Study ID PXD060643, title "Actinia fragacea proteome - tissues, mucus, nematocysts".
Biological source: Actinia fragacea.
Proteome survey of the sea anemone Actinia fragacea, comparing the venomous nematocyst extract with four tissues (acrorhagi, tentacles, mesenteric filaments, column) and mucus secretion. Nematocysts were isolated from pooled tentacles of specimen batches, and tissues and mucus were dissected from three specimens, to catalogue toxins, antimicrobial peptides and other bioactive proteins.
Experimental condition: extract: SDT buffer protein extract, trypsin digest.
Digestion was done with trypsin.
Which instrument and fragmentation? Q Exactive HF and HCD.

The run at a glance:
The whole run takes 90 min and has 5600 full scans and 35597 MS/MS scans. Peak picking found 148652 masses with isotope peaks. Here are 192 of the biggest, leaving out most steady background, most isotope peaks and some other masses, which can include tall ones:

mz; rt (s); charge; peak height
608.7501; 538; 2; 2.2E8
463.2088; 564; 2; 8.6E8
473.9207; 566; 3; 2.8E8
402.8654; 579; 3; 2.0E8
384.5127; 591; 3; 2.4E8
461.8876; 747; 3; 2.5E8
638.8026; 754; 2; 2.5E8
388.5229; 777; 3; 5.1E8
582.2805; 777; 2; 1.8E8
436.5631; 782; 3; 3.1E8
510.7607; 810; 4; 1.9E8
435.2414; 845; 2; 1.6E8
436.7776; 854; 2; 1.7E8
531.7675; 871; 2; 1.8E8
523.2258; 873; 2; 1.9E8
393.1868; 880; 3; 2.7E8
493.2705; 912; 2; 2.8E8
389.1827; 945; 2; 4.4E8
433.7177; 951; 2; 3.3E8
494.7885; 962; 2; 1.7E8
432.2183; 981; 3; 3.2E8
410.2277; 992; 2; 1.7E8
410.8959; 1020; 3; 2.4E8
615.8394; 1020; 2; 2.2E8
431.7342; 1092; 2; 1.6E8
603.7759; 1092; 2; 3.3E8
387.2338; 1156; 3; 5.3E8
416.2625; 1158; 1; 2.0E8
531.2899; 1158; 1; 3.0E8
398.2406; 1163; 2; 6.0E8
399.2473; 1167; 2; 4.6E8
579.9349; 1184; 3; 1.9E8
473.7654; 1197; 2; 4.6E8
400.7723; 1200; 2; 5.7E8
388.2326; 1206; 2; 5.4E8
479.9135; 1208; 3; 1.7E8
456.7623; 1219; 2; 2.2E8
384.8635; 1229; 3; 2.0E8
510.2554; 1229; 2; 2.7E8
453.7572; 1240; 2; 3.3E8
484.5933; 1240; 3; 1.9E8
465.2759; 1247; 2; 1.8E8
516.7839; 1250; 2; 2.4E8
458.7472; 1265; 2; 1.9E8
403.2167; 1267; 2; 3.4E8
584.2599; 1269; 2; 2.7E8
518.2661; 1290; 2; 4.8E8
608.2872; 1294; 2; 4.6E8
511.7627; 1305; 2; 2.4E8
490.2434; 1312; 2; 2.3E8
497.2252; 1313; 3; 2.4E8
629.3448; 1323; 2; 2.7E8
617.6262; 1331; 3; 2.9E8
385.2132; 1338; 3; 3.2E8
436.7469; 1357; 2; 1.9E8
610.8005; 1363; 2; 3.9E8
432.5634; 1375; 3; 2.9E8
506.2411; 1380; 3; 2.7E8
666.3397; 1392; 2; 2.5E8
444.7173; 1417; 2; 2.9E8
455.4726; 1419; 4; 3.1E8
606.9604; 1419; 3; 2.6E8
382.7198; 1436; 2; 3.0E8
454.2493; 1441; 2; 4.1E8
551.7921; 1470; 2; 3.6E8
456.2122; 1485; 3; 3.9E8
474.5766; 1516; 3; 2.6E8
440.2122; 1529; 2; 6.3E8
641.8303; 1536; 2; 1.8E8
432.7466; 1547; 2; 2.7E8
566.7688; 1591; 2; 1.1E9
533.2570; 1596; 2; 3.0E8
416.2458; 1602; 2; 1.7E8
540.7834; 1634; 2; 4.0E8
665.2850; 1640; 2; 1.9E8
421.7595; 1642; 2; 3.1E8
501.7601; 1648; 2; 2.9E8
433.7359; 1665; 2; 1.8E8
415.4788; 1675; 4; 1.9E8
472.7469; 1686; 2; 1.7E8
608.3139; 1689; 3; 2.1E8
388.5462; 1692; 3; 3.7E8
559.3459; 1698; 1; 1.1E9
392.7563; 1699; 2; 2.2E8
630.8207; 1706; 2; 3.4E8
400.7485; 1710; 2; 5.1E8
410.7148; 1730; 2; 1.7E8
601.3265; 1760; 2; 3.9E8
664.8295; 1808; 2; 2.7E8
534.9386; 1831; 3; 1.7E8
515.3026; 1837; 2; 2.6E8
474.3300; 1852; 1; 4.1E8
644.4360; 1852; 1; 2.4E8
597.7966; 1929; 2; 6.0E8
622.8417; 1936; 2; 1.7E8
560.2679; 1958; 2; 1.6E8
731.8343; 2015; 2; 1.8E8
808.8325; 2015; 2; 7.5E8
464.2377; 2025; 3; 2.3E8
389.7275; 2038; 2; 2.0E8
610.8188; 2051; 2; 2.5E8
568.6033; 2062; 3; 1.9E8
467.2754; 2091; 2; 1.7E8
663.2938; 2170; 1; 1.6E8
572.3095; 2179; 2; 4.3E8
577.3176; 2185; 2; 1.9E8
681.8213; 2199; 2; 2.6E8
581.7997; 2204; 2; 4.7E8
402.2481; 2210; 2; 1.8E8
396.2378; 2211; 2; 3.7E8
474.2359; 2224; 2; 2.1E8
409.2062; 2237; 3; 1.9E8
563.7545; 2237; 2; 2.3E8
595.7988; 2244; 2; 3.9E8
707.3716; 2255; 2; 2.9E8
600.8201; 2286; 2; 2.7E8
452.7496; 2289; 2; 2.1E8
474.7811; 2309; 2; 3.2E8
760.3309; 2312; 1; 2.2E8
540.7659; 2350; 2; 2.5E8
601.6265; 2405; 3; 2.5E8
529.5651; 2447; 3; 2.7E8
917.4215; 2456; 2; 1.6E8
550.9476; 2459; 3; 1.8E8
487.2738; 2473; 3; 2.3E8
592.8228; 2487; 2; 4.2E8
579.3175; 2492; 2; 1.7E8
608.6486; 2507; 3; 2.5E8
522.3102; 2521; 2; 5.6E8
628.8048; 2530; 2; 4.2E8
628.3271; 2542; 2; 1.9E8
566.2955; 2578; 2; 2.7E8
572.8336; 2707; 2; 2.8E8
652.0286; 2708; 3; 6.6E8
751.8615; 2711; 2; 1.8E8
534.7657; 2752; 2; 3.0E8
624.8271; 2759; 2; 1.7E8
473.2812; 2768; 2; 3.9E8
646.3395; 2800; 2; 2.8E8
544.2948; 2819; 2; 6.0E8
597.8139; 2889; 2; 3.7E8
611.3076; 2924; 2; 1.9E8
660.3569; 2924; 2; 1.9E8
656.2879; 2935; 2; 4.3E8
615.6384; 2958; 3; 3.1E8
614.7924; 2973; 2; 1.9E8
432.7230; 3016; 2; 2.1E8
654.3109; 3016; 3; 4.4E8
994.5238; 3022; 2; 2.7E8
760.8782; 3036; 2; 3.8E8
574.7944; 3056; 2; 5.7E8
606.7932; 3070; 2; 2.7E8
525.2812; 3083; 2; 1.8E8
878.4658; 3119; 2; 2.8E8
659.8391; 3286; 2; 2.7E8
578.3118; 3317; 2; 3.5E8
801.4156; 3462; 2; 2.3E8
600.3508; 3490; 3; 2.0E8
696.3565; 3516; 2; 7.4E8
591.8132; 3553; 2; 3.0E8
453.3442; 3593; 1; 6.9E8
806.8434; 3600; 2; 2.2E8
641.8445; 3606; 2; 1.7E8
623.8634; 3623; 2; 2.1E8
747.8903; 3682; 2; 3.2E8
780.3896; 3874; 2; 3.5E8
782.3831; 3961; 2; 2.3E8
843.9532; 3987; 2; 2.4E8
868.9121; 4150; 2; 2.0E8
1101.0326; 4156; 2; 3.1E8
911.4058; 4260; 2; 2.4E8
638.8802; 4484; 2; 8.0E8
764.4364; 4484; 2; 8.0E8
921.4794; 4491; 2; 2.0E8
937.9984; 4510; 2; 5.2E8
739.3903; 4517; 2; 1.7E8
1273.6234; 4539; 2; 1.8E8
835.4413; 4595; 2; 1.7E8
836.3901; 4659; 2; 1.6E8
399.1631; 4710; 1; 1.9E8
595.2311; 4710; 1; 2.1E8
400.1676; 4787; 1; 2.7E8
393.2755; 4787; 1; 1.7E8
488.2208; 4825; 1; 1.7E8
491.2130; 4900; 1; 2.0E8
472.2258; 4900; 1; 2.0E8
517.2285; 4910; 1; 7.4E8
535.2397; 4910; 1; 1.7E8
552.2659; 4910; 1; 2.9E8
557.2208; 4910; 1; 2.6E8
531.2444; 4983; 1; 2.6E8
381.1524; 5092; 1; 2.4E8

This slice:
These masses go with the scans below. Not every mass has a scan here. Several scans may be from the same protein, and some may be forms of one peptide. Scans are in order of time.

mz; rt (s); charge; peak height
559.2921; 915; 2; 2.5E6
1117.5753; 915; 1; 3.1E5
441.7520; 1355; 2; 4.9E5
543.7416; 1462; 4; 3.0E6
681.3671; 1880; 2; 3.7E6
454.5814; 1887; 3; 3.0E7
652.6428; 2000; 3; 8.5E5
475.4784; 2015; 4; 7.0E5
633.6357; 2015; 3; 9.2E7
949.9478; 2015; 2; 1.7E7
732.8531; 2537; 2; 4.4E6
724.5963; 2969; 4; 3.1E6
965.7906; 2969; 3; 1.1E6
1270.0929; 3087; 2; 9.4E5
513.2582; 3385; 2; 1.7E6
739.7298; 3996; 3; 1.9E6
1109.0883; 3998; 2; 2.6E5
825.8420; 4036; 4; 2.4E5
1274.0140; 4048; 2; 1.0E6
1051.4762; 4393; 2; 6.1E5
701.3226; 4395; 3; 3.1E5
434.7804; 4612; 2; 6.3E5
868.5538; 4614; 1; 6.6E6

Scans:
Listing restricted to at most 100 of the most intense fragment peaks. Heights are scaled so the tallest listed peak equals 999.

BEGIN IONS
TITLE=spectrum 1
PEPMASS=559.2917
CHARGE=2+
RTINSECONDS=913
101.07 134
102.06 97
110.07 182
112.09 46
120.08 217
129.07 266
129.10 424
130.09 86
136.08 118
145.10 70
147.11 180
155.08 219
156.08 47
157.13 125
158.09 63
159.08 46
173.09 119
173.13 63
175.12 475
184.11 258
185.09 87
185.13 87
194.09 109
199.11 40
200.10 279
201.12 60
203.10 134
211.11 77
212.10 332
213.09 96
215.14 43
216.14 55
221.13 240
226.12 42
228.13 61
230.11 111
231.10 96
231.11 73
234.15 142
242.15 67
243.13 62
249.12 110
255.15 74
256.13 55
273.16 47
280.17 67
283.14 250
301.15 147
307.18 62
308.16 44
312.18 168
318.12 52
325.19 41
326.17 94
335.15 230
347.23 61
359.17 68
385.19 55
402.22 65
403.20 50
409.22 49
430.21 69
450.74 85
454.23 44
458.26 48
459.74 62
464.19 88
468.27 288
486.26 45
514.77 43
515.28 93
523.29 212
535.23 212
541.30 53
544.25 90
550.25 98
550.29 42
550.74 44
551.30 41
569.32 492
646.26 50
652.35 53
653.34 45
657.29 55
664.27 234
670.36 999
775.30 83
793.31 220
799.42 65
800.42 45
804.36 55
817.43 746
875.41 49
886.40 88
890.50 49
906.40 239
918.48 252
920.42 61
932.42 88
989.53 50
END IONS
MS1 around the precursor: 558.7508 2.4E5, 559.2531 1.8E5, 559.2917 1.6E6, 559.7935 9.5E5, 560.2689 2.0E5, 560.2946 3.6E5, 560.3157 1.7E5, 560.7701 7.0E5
Sequences that fit:
1. AGATFTTGVHR - near certain
Protein: a variant or close relative of Uncharacterized protein LOC116302086 (LOC116302086, A0A6P8IJR2, Actinia tenebrosa)
Peak assignments: a2 = 101.07, imm H = 110.07, imm R-NH3 = 112.09, imm F = 120.08, b2 = 129.07, internal AT-CO = 145.10, internal AT-H2O = 155.08, y1-NH3 = 158.09, internal TG = 159.08, internal AT = 173.09, y1 = 175.12, internal TT-H2O = 185.09, b3 = 200.10, internal TT = 203.10, internal GAT-H2O = 212.10, internal TF-CO = 221.13, internal GAT = 230.11, internal TF-H2O = 231.11, internal TF = 249.12, a4 = 273.16, b4-H2O = 283.14, b4 = 301.15, y2 = 312.18, y7(2+) = 409.22, b5-H2O = 430.21, y8-H2O(2+) = 450.74, y8(2+) = 459.74, y4 = 468.27, y10-H2O(2+) = 514.77, prec-H2O(2+) = 550.29, y5-H2O = 551.30, y5 = 569.32, y6-H2O = 652.35, y6-NH3 = 653.34, y6 = 670.36, y7-H2O = 799.42, y7 = 817.43, y8 = 918.48, y9 = 989.53

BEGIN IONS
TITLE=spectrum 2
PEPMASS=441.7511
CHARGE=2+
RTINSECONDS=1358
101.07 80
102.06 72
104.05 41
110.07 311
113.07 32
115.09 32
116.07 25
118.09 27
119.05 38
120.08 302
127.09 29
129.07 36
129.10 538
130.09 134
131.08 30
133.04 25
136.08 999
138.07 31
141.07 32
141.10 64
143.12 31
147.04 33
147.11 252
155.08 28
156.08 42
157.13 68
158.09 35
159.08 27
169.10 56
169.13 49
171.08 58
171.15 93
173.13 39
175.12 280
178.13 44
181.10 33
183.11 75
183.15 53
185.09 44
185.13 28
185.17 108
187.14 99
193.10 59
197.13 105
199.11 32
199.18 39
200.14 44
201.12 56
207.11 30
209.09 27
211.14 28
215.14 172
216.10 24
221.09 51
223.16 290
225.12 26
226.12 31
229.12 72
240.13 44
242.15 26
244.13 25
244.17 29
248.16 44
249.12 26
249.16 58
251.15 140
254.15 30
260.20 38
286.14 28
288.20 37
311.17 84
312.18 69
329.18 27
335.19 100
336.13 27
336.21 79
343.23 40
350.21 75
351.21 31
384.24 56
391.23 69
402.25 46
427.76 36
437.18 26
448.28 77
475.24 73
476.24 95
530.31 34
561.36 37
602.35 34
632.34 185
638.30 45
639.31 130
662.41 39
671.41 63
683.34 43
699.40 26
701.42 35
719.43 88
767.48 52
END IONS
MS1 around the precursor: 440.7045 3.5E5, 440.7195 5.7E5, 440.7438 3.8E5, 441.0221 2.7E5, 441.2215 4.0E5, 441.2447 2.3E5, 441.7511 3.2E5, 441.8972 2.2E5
Sequences that fit:
1. YGTIISTK - near certain
Protein: RNA-binding motif, single-stranded-interacting protein 1-like isoform X1 (LOC116303160, A0A6P8IN91, Actinia tenebrosa)
Peak assignments: y1-H2O = 129.10, y1-NH3 = 130.09, imm Y = 136.08, y1 = 147.11, a2 = 193.10, b2 = 221.09, y2 = 248.16, y3 = 335.19, y7-H2O(2+) = 351.21, y4 = 448.28, y5 = 561.36, y6 = 662.41, y7-H2O = 701.42, y7 = 719.43

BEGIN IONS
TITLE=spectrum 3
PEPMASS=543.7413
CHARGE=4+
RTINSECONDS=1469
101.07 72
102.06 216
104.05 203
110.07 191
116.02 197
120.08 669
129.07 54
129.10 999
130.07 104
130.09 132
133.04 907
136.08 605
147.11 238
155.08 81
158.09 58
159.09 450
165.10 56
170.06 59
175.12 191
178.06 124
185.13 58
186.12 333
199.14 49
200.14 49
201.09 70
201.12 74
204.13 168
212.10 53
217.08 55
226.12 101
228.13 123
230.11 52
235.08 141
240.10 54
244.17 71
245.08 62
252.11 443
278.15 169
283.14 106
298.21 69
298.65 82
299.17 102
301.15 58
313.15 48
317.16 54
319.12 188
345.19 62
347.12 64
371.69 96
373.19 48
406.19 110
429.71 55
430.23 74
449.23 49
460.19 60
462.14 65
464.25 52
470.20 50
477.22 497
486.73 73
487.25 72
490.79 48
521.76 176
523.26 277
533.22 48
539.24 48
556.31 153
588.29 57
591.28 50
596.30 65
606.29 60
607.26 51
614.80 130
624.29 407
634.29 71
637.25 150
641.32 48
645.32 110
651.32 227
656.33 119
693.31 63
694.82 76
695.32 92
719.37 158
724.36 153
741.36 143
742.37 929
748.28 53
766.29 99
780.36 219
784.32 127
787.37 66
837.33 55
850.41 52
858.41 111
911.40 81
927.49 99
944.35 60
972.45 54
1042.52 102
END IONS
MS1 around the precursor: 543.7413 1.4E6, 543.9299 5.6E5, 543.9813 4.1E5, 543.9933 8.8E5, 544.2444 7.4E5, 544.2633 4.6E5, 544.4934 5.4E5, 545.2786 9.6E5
Sequences that fit: unknown

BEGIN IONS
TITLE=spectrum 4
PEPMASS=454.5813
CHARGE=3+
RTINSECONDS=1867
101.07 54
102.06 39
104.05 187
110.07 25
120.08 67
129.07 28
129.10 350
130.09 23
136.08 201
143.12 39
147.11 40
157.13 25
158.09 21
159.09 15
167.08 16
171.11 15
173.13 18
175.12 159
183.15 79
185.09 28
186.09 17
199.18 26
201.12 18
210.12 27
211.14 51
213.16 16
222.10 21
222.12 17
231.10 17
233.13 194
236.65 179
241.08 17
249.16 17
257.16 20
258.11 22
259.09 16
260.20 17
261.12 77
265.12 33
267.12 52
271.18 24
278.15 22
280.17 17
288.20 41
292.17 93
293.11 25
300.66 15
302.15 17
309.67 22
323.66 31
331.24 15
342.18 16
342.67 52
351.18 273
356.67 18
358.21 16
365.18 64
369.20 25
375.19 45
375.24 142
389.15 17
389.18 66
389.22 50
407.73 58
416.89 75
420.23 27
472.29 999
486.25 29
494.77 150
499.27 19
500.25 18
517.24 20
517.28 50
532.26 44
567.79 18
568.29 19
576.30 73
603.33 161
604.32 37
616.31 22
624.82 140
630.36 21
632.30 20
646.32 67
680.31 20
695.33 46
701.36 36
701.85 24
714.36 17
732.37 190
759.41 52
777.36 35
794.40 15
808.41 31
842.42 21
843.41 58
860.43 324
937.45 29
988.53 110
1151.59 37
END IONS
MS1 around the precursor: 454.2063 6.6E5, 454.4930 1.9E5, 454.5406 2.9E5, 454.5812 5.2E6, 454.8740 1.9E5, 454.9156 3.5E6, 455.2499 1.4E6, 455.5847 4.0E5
Sequences that fit:
1. LPYKQEMPSIR - near certain
Protein: Mucin-5AC-like (LOC116293413, A0A6P8HLS4, Actinia tenebrosa)
Peak assignments: imm Q = 101.07, imm E = 102.06, imm M = 104.05, imm Y = 136.08, y1-NH3 = 158.09, internal PS-H2O = 167.08, internal SI-CO = 173.13, y1 = 175.12, a2 = 183.15, internal PS = 185.09, internal SI = 201.12, b2 = 211.14, internal PY-CO = 233.13, y4(2+) = 236.65, internal KQ = 257.16, internal QE = 258.11, internal PY = 261.12, y2-NH3 = 271.18, y2 = 288.20, internal YK = 292.17, y3-NH3 = 358.21, y3 = 375.24, internal QEM = 389.15, internal PYK = 389.22, y10(3+) = 416.89, internal YKQ = 420.23, y4 = 472.29, y8-NH3(2+) = 486.25, y8(2+) = 494.77, internal KQEM = 517.24, internal PYKQ = 517.28, y9-NH3(2+) = 567.79, y9-NH3(2+) 13C = 568.29, y9(2+) = 576.30, y5 = 603.33, y10-NH3(2+) = 616.31, y10(2+) = 624.82, b5 = 630.36, internal PYKQE = 646.32, y6-H2O = 714.36, y6 = 732.37, b6 = 759.41, internal PYKQEM = 777.36, y7-H2O = 842.42, y7-NH3 = 843.41, y7 = 860.43, y8 = 988.53, y9 = 1151.59

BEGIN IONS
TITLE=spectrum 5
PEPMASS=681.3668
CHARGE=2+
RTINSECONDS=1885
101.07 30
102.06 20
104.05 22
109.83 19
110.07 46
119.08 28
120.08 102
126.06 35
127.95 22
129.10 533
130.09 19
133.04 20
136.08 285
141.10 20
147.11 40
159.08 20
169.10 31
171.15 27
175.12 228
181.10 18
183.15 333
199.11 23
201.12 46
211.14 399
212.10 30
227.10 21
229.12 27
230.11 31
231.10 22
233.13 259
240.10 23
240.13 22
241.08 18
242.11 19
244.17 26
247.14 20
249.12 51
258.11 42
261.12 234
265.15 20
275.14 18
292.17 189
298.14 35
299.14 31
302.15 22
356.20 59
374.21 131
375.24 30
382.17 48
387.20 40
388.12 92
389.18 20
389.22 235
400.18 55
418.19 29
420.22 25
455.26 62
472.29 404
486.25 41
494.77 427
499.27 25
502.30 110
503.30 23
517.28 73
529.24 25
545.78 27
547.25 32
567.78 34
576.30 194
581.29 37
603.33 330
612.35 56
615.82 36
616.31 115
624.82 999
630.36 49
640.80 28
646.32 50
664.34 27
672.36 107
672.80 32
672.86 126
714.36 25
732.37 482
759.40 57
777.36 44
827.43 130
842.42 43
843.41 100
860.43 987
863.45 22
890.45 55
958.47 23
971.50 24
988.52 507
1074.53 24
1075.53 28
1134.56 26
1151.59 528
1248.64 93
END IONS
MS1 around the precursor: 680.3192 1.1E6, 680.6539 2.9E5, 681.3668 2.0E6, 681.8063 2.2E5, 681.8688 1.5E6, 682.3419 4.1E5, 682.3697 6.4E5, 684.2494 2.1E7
Same neutral mass as scan 4, at another charge and at about the same time. The peaks in common include that scan's y5, y6, y7, y8, y8(2+), y9, y9(2+) and y10(2+).
Sequences that fit:
1. LPYKQEMPSIR - near certain
Protein: Mucin-5AC-like (LOC116293413, A0A6P8HLS4, Actinia tenebrosa)
Peak assignments: imm Q = 101.07, imm E = 102.06, imm M = 104.05, imm Y = 136.08, y1 = 175.12, a2 = 183.15, internal SI = 201.12, b2 = 211.14, internal QE-CO = 230.11, internal PY-CO = 233.13, internal QE-H2O = 240.10, internal QE = 258.11, internal PY = 261.12, internal YK = 292.17, b3-H2O = 356.20, b3 = 374.21, y3 = 375.24, internal PYK = 389.22, internal YKQ = 420.22, y4-NH3 = 455.26, y4 = 472.29, y8-NH3(2+) = 486.25, y8(2+) = 494.77, b4 = 502.30, internal PYKQ = 517.28, y9-NH3(2+) = 567.78, y9(2+) = 576.30, y5 = 603.33, b5-H2O = 612.35, y10-H2O(2+) = 615.82, y10-NH3(2+) = 616.31, y10(2+) = 624.82, b5 = 630.36, internal PYKQE = 646.32, prec-H2O(2+) = 672.36, prec-NH3(2+) = 672.86, y6-H2O = 714.36, y6 = 732.37, b6 = 759.40, internal PYKQEM = 777.36, y7-H2O = 842.42, y7-NH3 = 843.41, y7 = 860.43, b7 = 890.45, y8-NH3 = 971.50, y8 = 988.52, b9 = 1074.53, b9 13C = 1075.53, y9-NH3 = 1134.56, y9 = 1151.59, y10 = 1248.64

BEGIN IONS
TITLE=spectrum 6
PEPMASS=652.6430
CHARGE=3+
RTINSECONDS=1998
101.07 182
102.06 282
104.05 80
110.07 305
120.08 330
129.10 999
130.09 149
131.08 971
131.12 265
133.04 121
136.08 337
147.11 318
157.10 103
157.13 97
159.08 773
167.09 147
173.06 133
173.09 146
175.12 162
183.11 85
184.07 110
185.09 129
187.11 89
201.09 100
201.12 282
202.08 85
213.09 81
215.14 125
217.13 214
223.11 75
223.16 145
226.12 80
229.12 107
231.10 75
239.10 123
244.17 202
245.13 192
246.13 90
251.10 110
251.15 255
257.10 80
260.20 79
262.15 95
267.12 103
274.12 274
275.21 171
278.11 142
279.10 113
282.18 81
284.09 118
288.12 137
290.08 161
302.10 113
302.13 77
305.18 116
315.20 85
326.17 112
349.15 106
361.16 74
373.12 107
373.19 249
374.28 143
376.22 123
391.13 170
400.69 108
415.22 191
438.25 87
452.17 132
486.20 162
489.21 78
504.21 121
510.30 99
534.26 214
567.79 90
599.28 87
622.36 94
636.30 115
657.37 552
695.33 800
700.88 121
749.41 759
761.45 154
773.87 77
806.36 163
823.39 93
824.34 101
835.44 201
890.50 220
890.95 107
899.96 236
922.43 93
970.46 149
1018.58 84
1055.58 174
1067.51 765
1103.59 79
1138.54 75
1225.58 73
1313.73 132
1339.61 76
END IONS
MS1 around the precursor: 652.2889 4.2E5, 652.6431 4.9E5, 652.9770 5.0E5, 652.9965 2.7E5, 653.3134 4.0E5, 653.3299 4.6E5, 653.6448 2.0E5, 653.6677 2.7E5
Sequences that fit:
1. IC[Carbamidomethyl]ETINSAPFQPC[Carbamidomethyl]H[Carbamidomethyl]PK - very likely
Protein: Mucin-5AC-like (LOC116293413, A0A6P8HLS4, Actinia tenebrosa)
Peak assignments: imm Q = 101.07, imm E = 102.06, imm H = 110.07, imm F = 120.08, y1-H2O = 129.10, y1-NH3 = 130.09, imm C(cam) = 133.04, y1 = 147.11, y2 = 244.17, a2 = 246.13, b2 = 274.12, internal C[Carbamidomethyl]ET-H2O = 373.12, internal PFQ = 373.19, internal C[Carbamidomethyl]ET = 391.13, y3 = 438.25, internal PC[Carbamidomethyl]H[Carbamidomethyl] = 452.17, b4-H2O = 486.20, b4 = 504.21, y8(2+) = 534.26, b5-H2O = 599.28, y5 = 695.33, y6-NH3 = 806.36, y6 = 823.39, y7 = 970.46, y8 = 1067.51, y9 = 1138.54, y10 = 1225.58, y11 = 1339.61

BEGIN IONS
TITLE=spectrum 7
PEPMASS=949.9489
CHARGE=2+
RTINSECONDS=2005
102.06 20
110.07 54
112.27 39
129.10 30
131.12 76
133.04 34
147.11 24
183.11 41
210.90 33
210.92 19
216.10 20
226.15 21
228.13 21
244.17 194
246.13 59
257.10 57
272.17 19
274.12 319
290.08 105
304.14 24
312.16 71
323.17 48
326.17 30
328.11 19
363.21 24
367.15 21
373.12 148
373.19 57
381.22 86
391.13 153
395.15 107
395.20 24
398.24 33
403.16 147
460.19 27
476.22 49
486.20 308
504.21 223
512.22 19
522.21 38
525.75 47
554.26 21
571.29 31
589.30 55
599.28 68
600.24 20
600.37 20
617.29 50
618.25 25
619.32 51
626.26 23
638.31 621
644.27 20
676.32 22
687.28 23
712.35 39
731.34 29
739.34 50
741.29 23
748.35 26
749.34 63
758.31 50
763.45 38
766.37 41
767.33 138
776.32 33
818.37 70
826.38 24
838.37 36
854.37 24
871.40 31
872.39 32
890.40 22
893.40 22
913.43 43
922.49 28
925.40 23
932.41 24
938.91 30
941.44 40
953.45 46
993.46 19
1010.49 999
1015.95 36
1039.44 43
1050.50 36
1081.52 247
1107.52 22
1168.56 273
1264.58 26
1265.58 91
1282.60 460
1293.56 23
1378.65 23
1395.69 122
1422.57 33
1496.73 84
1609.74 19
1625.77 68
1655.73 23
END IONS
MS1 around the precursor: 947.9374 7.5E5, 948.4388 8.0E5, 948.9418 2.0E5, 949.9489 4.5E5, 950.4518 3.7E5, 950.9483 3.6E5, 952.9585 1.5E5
Relative to scan 6, this peptide measures about 57.02 Da lighter. The peaks in common include scan 6's b2, b4, y1 and y2. Moved by the same mass: scan 6's y3 to 381.22, y5 to 638.31, y6 to 766.37, y7 to 913.43, y8 to 1010.49.
Sequences that fit:
1. IC[Carbamidomethyl]ETINSAPFQPC[Carbamidomethyl]HPK - near certain
Protein: Mucin-5AC-like (LOC116293413, A0A6P8HLS4, Actinia tenebrosa)
Peak assignments: imm E = 102.06, imm H = 110.07, y1-H2O = 129.10, imm C(cam) = 133.04, y1 = 147.11, y2-H2O = 226.15, internal IN = 228.13, y2 = 244.17, a2 = 246.13, b2 = 274.12, internal C[Carbamidomethyl]E = 290.08, y3-H2O = 363.21, internal C[Carbamidomethyl]ET-H2O = 373.12, internal PFQ = 373.19, y3 = 381.22, internal C[Carbamidomethyl]ET = 391.13, internal PC[Carbamidomethyl]H = 395.15, b3 = 403.16, a4 = 476.22, b4-H2O = 486.20, b4 = 504.21, a5 = 589.30, b5-H2O = 599.28, b5 = 617.29, y5 = 638.31, b6 = 731.34, y6-NH3 = 749.34, y6 = 766.37, internal PFQPC[Carbamidomethyl]H = 767.33, b7 = 818.37, b8-H2O = 871.40, b8-NH3 = 872.39, y15(2+) = 893.40, y7 = 913.43, prec-NH3(2+) = 941.44, y8-NH3 = 993.46, y8 = 1010.49, y9 = 1081.52, y10 = 1168.56, y11-H2O = 1264.58, y11-NH3 = 1265.58, y11 = 1282.60, y12-NH3 = 1378.65, y12 = 1395.69, y13 = 1496.73, y14 = 1625.77, b14 = 1655.73

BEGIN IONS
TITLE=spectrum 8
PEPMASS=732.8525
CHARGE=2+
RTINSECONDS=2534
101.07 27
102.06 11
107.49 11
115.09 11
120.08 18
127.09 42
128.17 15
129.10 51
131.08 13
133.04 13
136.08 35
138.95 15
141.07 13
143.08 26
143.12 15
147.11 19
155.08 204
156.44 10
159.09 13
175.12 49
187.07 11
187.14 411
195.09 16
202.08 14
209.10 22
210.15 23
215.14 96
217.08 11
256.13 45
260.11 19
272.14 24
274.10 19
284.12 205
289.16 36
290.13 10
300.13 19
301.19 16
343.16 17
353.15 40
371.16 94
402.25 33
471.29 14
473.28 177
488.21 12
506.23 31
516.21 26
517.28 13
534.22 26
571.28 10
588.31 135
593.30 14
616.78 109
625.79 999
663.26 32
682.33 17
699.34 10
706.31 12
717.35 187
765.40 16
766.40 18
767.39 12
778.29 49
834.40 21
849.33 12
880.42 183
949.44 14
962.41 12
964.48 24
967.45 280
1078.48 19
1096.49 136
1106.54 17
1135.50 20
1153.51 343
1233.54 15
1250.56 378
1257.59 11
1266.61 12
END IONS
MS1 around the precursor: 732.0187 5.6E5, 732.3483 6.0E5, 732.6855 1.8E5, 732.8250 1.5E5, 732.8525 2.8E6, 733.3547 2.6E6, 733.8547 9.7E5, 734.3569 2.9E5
Sequences that fit:
1. TLPGESYEDALNR - near certain
Protein: Mucin-5AC-like (LOC116293413, A0A6P8HLS4, Actinia tenebrosa)
Peak assignments: imm E = 102.06, internal PG-CO = 127.09, imm Y = 136.08, internal PG = 155.08, y1 = 175.12, internal GE = 187.07, a2 = 187.14, b2 = 215.14, internal ES = 217.08, y2-NH3 = 272.14, internal GES = 274.10, internal PGE = 284.12, y2 = 289.16, internal PGES = 371.16, y3 = 402.25, y4 = 473.28, internal PGESY = 534.22, y5-NH3 = 571.28, y5 = 588.31, y11-H2O(2+) = 616.78, y11(2+) = 625.79, internal PGESYE = 663.26, y12(2+) = 682.33, y6-H2O = 699.34, y6 = 717.35, y7 = 880.42, y8-H2O = 949.44, y8 = 967.45, y9-H2O = 1078.48, y9 = 1096.49, y10-H2O = 1135.50, y10 = 1153.51, y11-NH3 = 1233.54, y11 = 1250.56

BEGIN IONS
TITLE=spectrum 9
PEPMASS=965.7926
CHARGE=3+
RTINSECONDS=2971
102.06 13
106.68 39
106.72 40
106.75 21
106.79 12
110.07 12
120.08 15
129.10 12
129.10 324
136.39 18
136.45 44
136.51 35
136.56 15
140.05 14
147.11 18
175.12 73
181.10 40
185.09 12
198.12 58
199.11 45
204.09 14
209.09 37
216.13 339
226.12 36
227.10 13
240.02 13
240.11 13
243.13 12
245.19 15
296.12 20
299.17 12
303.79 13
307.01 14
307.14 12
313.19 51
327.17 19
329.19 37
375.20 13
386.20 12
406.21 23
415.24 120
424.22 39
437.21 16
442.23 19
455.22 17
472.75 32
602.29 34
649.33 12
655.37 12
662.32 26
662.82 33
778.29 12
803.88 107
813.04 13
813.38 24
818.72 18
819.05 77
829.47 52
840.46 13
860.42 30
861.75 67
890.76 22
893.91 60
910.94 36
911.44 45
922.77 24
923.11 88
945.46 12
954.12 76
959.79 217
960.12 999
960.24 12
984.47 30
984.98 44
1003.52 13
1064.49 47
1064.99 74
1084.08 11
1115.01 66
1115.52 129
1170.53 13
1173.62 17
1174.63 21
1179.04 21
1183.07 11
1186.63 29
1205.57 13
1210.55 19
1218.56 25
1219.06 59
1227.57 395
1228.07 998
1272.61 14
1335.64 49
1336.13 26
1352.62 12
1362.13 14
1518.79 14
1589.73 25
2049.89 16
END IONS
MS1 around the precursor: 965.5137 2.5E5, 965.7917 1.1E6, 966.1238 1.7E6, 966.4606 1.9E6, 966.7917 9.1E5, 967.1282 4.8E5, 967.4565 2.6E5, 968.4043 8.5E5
Sequences that fit:
1. EPSKPQTC[Carbamidomethyl]FTLPGESYEDALNRAER - near certain
Protein: Mucin-5AC-like (LOC116293413, A0A6P8HLS4, Actinia tenebrosa)
Peak assignments: a1 = 102.06, imm F = 120.08, y1 = 175.12, internal PS = 185.09, internal PQ-CO = 198.12, a2 = 199.11, b2-H2O = 209.09, internal SK = 216.13, internal PQ = 226.12, b2 = 227.10, b3-H2O = 296.12, internal ALN = 299.17, internal PSK = 313.19, internal PQT = 327.17, y3 = 375.20, y7(2+) = 415.24, b4-H2O = 424.22, b4 = 442.23, y8(2+) = 472.75, b6-H2O = 649.33, y11(2+) = 662.32, y11(2+) 13C = 662.82, y14(2+) = 803.88, y7 = 829.47, y15(2+) = 860.42, y16(2+) = 910.94, y16(2+) 13C = 911.44, y24(3+) = 922.77, prec-H2O(3+) = 959.79, prec-NH3(3+) = 960.12, y17(2+) = 984.47, y17(2+) 13C = 984.98, y18(2+) = 1064.49, y18(2+) 13C = 1064.99, y19(2+) = 1115.01, y19(2+) 13C = 1115.52, y20-NH3(2+) = 1170.53, y20(2+) = 1179.04, y21-H2O(2+) = 1218.56, y21-NH3(2+) = 1219.06, y21(2+) = 1227.57, y21(2+) 13C = 1228.07, b24-NH3(2+) = 1352.62, y14-NH3 = 1589.73, b18-NH3 = 2049.89

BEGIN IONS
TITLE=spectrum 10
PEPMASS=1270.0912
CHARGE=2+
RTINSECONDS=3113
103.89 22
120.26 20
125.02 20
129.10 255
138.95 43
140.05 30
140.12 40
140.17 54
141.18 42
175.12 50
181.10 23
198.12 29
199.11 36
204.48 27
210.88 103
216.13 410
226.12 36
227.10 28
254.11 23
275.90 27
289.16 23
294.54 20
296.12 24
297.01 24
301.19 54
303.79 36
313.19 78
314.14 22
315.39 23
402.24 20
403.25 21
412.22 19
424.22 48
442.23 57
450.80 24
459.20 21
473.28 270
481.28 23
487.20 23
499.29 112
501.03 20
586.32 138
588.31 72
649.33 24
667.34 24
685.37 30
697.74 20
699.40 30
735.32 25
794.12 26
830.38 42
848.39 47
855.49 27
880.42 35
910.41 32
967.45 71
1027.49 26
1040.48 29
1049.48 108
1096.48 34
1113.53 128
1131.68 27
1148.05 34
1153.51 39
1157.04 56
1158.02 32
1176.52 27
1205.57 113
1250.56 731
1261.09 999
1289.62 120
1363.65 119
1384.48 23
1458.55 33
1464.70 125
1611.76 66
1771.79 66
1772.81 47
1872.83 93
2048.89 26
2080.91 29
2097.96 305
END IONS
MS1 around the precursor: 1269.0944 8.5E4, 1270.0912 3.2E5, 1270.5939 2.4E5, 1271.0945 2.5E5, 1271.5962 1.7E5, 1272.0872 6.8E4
Relative to scan 9, this peptide measures about 356.19 Da lighter. Shared peaks include scan 9's b2, b4 and y1. Moved by the same mass, divided by the ion's charge: that scan's y7 to 473.28 (y4 here), y21(2+) to 1049.48 (y18(2+) here).
Sequences that fit:
1. EPSKPQTC[Carbamidomethyl]FTLPGESYEDALNR - near certain
Protein: Mucin-5AC-like (LOC116293413, A0A6P8HLS4, Actinia tenebrosa)
Peak assignments: y1 = 175.12, internal PQ-CO = 198.12, a2 = 199.11, internal SK = 216.13, internal PQ = 226.12, b2 = 227.10, y2 = 289.16, b3-H2O = 296.12, internal PSK = 313.19, b3 = 314.14, y3 = 402.24, b4-H2O = 424.22, b4 = 442.23, y4 = 473.28, internal PQTC[Carbamidomethyl] = 487.20, y5 = 588.31, b6-H2O = 649.33, b6 = 667.34, internal PQTC[Carbamidomethyl]FT = 735.32, b15(2+) = 830.38, y7 = 880.42, b8-H2O = 910.41, y8 = 967.45, y18-H2O(2+) = 1040.48, y18(2+) = 1049.48, y9 = 1096.48, y19(2+) = 1113.53, y20-H2O(2+) = 1148.05, y10 = 1153.51, y20(2+) = 1157.04, b10 = 1176.52, y21(2+) = 1205.57, y11 = 1250.56, prec-H2O(2+) = 1261.09, b11 = 1289.62, y12 = 1363.65, y13 = 1464.70, y14 = 1611.76, y15 = 1771.79, y16 = 1872.83, b18-H2O = 2048.89, y18-NH3 = 2080.91, y18 = 2097.96

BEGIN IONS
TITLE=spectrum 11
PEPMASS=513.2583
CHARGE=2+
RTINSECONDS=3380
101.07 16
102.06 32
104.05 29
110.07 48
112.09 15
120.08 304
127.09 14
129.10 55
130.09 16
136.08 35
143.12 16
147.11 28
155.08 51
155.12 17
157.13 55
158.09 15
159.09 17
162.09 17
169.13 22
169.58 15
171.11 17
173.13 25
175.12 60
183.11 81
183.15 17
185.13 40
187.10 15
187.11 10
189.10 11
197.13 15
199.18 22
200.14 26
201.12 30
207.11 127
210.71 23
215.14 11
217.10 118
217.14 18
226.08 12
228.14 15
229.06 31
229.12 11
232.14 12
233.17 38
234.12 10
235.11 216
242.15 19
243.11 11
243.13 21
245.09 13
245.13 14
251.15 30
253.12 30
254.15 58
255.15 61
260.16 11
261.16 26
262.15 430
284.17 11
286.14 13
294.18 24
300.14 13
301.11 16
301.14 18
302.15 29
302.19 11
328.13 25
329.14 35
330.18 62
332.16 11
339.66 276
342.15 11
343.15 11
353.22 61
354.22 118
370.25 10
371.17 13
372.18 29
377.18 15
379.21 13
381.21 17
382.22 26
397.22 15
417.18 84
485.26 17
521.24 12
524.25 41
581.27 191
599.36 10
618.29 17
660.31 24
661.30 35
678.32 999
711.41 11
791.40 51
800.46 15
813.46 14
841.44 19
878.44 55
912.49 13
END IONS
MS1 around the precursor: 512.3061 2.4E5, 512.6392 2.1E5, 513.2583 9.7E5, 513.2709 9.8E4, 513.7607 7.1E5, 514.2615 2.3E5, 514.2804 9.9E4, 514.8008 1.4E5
Sequences that fit:
1. FSIPGFDSR - near certain
Protein: Uncharacterized protein LOC116302086 (LOC116302086, A0A6P8IJR2, Actinia tenebrosa)
Peak assignments: imm R-NH3 = 112.09, imm F = 120.08, internal PG-CO = 127.09, internal PG = 155.08, y1-NH3 = 158.09, internal SI-CO = 173.13, y1 = 175.12, internal SI-H2O = 183.11, internal SI = 201.12, a2 = 207.11, b2-H2O = 217.10, b2 = 235.11, y2-NH3 = 245.13, y2 = 262.15, internal PGF = 302.15, b3-H2O = 330.18, y6(2+) = 339.66, y3 = 377.18, internal PGFD = 417.18, y4 = 524.25, y5 = 581.27, y6-H2O = 660.31, y6-NH3 = 661.30, y6 = 678.32, y7 = 791.40, y8 = 878.44

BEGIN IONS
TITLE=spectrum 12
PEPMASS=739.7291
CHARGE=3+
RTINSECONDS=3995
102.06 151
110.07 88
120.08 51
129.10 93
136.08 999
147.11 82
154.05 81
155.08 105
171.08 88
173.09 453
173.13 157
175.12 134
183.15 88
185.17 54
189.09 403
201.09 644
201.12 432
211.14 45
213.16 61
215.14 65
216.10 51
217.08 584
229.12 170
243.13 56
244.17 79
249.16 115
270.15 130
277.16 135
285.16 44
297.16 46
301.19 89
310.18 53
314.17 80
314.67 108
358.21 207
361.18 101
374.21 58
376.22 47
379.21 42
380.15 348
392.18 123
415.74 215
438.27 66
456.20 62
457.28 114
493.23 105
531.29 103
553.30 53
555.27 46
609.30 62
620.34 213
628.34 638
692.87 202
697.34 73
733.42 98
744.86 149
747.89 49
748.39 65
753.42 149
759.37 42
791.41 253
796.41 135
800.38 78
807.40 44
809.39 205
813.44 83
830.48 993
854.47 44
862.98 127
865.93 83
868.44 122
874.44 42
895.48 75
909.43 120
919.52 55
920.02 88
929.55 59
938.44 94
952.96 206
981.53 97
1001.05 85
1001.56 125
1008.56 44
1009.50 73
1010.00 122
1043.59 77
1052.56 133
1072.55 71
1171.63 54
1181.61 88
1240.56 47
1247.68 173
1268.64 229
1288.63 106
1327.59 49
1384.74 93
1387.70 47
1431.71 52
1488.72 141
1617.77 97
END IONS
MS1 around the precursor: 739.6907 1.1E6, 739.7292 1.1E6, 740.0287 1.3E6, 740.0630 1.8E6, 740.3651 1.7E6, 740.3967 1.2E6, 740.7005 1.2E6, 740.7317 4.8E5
Sequences that fit:
1. SEYLVLQHGFNVPLYVGGPK - near certain
Protein: Uncharacterized protein LOC116302086 (LOC116302086, A0A6P8IJR2, Actinia tenebrosa)
Peak assignments: imm E = 102.06, imm H = 110.07, imm F = 120.08, y1-H2O = 129.10, imm Y = 136.08, y1 = 147.11, internal GP = 155.08, internal PL-CO = 183.15, internal LV-CO = 185.17, a2 = 189.09, internal PL = 211.14, internal LV = 213.16, b2 = 217.08, y2 = 244.17, internal YL-CO = 249.16, internal YL = 277.16, y3 = 301.19, y4 = 358.21, internal PLY = 374.21, internal YLV = 376.22, internal LQH = 379.21, b3 = 380.15, y8(2+) = 415.74, internal HGFN = 456.20, y5 = 457.28, b4 = 493.23, y6 = 620.34, y13(2+) = 692.87, y7 = 733.42, y14-NH3(2+) = 748.39, y15(2+) = 813.44, y8 = 830.48, y16-NH3(2+) = 854.47, y16(2+) = 862.98, y17(2+) = 919.52, y17(2+) 13C = 920.02, y9 = 929.55, y18(2+) = 1001.05, y18(2+) 13C = 1001.56, y10 = 1043.59, y12 = 1247.68, b11 = 1288.63, y13 = 1384.74, b12 = 1387.70
Further peaks fit a co-eluting peptide: DLYANTVLSGGSTM[Oxidation]YPGIADR (3+, m/z 739.69): y1 = 175.12, b2 = 229.12, y3 = 361.18, b3 = 392.18, y5 = 531.29, y6 = 628.34, y7 = 791.41, y8 = 938.44, y12 = 1240.56, y13 = 1327.59

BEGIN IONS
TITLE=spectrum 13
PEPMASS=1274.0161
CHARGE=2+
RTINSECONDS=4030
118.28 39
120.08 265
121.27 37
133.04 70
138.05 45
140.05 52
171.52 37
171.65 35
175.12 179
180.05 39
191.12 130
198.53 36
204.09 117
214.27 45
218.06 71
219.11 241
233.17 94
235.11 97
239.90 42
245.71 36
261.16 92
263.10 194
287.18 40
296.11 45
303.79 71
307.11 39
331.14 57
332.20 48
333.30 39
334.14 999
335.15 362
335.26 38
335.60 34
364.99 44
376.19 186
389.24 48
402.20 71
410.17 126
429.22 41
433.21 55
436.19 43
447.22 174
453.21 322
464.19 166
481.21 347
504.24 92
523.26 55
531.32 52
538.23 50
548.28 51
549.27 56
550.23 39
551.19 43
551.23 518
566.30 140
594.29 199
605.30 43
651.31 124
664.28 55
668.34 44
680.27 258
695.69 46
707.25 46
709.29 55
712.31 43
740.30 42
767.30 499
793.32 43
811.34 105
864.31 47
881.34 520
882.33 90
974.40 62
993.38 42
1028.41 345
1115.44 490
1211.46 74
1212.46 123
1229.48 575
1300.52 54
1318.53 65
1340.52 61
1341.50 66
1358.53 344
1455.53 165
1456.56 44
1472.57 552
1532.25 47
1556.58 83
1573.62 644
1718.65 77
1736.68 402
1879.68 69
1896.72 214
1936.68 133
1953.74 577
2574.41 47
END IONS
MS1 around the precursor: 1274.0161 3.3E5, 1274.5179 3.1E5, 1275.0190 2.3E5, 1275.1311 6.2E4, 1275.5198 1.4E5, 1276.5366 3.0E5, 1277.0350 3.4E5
Sequences that fit: no confident match

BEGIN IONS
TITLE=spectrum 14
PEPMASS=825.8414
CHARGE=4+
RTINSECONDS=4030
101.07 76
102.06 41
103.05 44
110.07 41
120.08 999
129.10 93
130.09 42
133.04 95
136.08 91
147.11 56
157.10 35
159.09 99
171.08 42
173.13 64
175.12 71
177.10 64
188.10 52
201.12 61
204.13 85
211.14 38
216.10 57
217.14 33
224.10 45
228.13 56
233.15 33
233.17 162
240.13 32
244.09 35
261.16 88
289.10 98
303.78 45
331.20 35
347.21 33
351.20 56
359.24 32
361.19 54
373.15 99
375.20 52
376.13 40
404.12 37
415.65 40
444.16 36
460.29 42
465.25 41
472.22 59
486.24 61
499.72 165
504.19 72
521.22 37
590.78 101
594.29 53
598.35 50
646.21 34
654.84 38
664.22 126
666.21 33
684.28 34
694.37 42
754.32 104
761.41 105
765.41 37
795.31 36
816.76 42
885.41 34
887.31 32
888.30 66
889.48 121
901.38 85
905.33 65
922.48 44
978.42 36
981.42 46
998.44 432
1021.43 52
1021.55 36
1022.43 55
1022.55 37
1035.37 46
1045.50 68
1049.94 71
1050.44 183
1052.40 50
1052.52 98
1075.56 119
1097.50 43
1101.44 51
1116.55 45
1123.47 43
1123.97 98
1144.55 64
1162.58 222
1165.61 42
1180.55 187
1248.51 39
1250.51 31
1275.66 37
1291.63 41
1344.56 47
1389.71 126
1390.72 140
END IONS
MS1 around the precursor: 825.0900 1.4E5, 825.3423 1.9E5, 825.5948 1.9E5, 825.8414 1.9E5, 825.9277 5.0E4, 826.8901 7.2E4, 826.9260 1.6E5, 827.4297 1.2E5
Sequences that fit:
1. NTC[Carbamidomethyl]QC[Carbamidomethyl]PSGFFGSLC[Carbamidomethyl]EHASC[Carbamidomethyl]VPFC[Carbamidomethyl]ENFGK isolated at M+3 - near certain
Protein: Mucin-5AC-like (LOC116293413, A0A6P8HLS4, Actinia tenebrosa)
Peak assignments: imm Q = 101.07, imm E = 102.06, imm H = 110.07, imm F = 120.08, y1-H2O = 129.10, y1-NH3 = 130.09, imm C(cam) = 133.04, y1 = 147.11, internal SL-CO = 173.13, a2 = 188.10, internal SL = 201.12, y2 = 204.13, b2 = 216.10, internal EN = 244.09, internal C[Carbamidomethyl]Q = 289.10, y3 = 351.20, b3 = 376.13, internal C[Carbamidomethyl]EN = 404.12, y4 = 465.25, y8(2+) = 499.72, b4 = 504.19, y5 = 594.29, b5-H2O = 646.21, b5 = 664.22, y6 = 754.32, internal PFC[Carbamidomethyl]ENF = 795.31, b8-H2O = 887.31, b8-NH3 = 888.30, y7 = 901.38, b8 = 905.33, y8-NH3 = 981.42, y8 = 998.44, y17(2+) = 1021.43, b9-NH3 = 1035.37, y18(2+) = 1049.94, y18(2+) 13C = 1050.44, b9 = 1052.40, y9 = 1097.50, y19(2+) = 1123.47, y19(2+) 13C = 1123.97, y11 = 1344.56

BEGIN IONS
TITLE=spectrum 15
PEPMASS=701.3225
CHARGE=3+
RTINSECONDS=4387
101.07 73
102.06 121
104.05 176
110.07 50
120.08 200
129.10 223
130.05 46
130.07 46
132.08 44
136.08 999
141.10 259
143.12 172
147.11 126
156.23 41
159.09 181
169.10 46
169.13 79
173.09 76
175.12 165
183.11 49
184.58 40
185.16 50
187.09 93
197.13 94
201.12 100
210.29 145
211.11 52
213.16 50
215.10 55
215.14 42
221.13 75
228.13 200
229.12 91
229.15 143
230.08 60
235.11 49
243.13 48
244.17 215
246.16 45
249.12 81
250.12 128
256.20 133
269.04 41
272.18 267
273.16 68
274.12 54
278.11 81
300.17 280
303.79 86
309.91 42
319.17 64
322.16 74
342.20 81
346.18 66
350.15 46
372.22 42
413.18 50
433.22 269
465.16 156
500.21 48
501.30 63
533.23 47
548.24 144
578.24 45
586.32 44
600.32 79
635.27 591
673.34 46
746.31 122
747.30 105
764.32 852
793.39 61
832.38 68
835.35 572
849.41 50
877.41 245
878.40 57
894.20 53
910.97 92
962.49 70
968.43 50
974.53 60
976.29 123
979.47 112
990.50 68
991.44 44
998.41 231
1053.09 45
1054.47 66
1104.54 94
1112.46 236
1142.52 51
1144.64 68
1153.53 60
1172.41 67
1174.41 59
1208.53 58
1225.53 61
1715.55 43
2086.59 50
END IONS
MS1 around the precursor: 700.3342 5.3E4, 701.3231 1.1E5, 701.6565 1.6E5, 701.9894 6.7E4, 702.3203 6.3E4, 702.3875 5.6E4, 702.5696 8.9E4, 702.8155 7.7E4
Sequences that fit:
1. LWYGEDLLNYAESDNSGR - near certain
Protein: a variant or close relative of Uncharacterized protein LOC116302086 (LOC116302086, A0A6P8IJR2, Actinia tenebrosa)
Peak assignments: imm E = 102.06, imm Y = 136.08, imm W = 159.09, y1 = 175.12, internal DL-CO = 201.12, internal LN = 228.13, internal DL = 229.12, internal DN = 230.08, internal YA = 235.11, internal NY-CO = 250.12, a2 = 272.18, internal NY = 278.11, b2 = 300.17, y3 = 319.17, internal WY-CO = 322.16, internal DLL = 342.20, internal WY = 350.15, y4 = 433.22, internal YGED = 465.16, y5 = 548.24, y6 = 635.27, b6-H2O = 746.31, y7-NH3 = 747.30, b6 = 764.32, y8 = 835.35, a7 = 849.41, b7 = 877.41, b8 = 990.50, y9 = 998.41, b9 = 1104.54, y10 = 1112.46, y11-NH3 = 1208.53, y11 = 1225.53

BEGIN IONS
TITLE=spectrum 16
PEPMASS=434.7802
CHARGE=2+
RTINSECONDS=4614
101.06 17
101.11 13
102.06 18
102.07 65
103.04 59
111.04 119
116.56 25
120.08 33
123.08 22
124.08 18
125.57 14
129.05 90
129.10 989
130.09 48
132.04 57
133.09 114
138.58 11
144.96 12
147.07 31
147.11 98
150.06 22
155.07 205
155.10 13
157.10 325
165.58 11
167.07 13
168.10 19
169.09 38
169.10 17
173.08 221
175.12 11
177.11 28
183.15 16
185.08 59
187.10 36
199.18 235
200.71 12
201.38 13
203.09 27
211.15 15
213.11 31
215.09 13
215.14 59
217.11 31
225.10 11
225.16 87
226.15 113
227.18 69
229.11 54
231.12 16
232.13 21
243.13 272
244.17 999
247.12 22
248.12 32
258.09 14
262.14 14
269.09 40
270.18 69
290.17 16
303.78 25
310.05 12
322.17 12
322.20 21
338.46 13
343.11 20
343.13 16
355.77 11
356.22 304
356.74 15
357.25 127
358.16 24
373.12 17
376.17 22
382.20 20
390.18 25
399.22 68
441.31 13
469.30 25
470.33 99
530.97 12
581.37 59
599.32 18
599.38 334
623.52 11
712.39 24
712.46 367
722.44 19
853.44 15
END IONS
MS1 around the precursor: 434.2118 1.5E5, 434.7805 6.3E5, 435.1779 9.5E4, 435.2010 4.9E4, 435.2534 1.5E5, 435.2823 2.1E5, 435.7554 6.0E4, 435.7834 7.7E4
Sequences that fit:
1. [Carbamyl]-IIELLPK - very likely
Protein: Mucin-5AC-like (LOC116293413, A0A6P8HLS4, Actinia tenebrosa)
Peak assignments: imm K = 101.11, imm E = 102.06, a1 = 129.10, y1-NH3 = 130.09, y1 = 147.11, b1 = 157.10, internal LP-CO = 183.15, internal LL-CO = 199.18, internal LP = 211.15, internal IE-CO = 215.14, y2-H2O = 226.15, internal LL = 227.18, internal IE = 243.13, y2 = 244.17, b2 = 270.18, internal IEL = 356.22, y6(2+) = 356.74, y3 = 357.25, b3 = 399.22, internal IELL = 469.30, y4 = 470.33, y5-H2O = 581.37, y5 = 599.38, y6 = 712.46, b6 = 722.44

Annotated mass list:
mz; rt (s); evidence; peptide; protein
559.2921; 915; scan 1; AGATFTTGVHR; a variant or close relative of Uncharacterized protein LOC116302086 (A0A6P8IJR2)
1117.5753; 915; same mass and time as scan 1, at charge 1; AGATFTTGVHR; a variant or close relative of Uncharacterized protein LOC116302086 (A0A6P8IJR2)
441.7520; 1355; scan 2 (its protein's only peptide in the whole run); YGTIISTK; RNA-binding motif, single-stranded-interacting protein 1-like isoform X1 (A0A6P8IN91) (rests on one peptide)
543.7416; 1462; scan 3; unassigned; -
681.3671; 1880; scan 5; LPYKQEMPSIR; Mucin-5AC-like (A0A6P8HLS4)
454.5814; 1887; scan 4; LPYKQEMPSIR; Mucin-5AC-like (A0A6P8HLS4)
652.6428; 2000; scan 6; IC[Carbamidomethyl]ETINSAPFQPC[Carbamidomethyl]H[Carbamidomethyl]PK; Mucin-5AC-like (A0A6P8HLS4)
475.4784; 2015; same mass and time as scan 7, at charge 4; IC[Carbamidomethyl]ETINSAPFQPC[Carbamidomethyl]HPK; Mucin-5AC-like (A0A6P8HLS4)
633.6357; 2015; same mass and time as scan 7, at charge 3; IC[Carbamidomethyl]ETINSAPFQPC[Carbamidomethyl]HPK; Mucin-5AC-like (A0A6P8HLS4)
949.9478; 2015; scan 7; IC[Carbamidomethyl]ETINSAPFQPC[Carbamidomethyl]HPK; Mucin-5AC-like (A0A6P8HLS4)
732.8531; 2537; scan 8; TLPGESYEDALNR; Mucin-5AC-like (A0A6P8HLS4)
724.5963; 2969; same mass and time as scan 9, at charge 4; EPSKPQTC[Carbamidomethyl]FTLPGESYEDALNRAER; Mucin-5AC-like (A0A6P8HLS4)
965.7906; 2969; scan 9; EPSKPQTC[Carbamidomethyl]FTLPGESYEDALNRAER; Mucin-5AC-like (A0A6P8HLS4)
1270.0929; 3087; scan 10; EPSKPQTC[Carbamidomethyl]FTLPGESYEDALNR; Mucin-5AC-like (A0A6P8HLS4)
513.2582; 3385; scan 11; FSIPGFDSR; Uncharacterized protein LOC116302086 (A0A6P8IJR2)
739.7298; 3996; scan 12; SEYLVLQHGFNVPLYVGGPK; Uncharacterized protein LOC116302086 (A0A6P8IJR2)
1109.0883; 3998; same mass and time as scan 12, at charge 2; SEYLVLQHGFNVPLYVGGPK; Uncharacterized protein LOC116302086 (A0A6P8IJR2)
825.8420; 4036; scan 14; NTC[Carbamidomethyl]QC[Carbamidomethyl]PSGFFGSLC[Carbamidomethyl]EHASC[Carbamidomethyl]VPFC[Carbamidomethyl]ENFGK isolated at M+3; Mucin-5AC-like (A0A6P8HLS4)
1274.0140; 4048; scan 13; unassigned; -
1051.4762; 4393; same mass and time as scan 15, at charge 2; LWYGEDLLNYAESDNSGR; a variant or close relative of Uncharacterized protein LOC116302086 (A0A6P8IJR2)
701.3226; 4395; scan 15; LWYGEDLLNYAESDNSGR; a variant or close relative of Uncharacterized protein LOC116302086 (A0A6P8IJR2)
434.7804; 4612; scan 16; [Carbamyl]-IIELLPK; Mucin-5AC-like (A0A6P8HLS4)
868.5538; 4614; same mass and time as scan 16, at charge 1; [Carbamyl]-IIELLPK; Mucin-5AC-like (A0A6P8HLS4)

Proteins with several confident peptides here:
- Scans 1, 11, 12 and 15: 4 peptides of Uncharacterized protein LOC116302086 (LOC116302086, A0A6P8IJR2, Actinia tenebrosa) or of its close relatives.
- Scans 4, 5, 6, 7, 8, 9, 10, 14 and 16: 7 peptides of Mucin-5AC-like (LOC116293413, A0A6P8HLS4, Actinia tenebrosa). These scans cover residues 302-329, 608-614, 630-640 and 727-767 of its 1848 residues.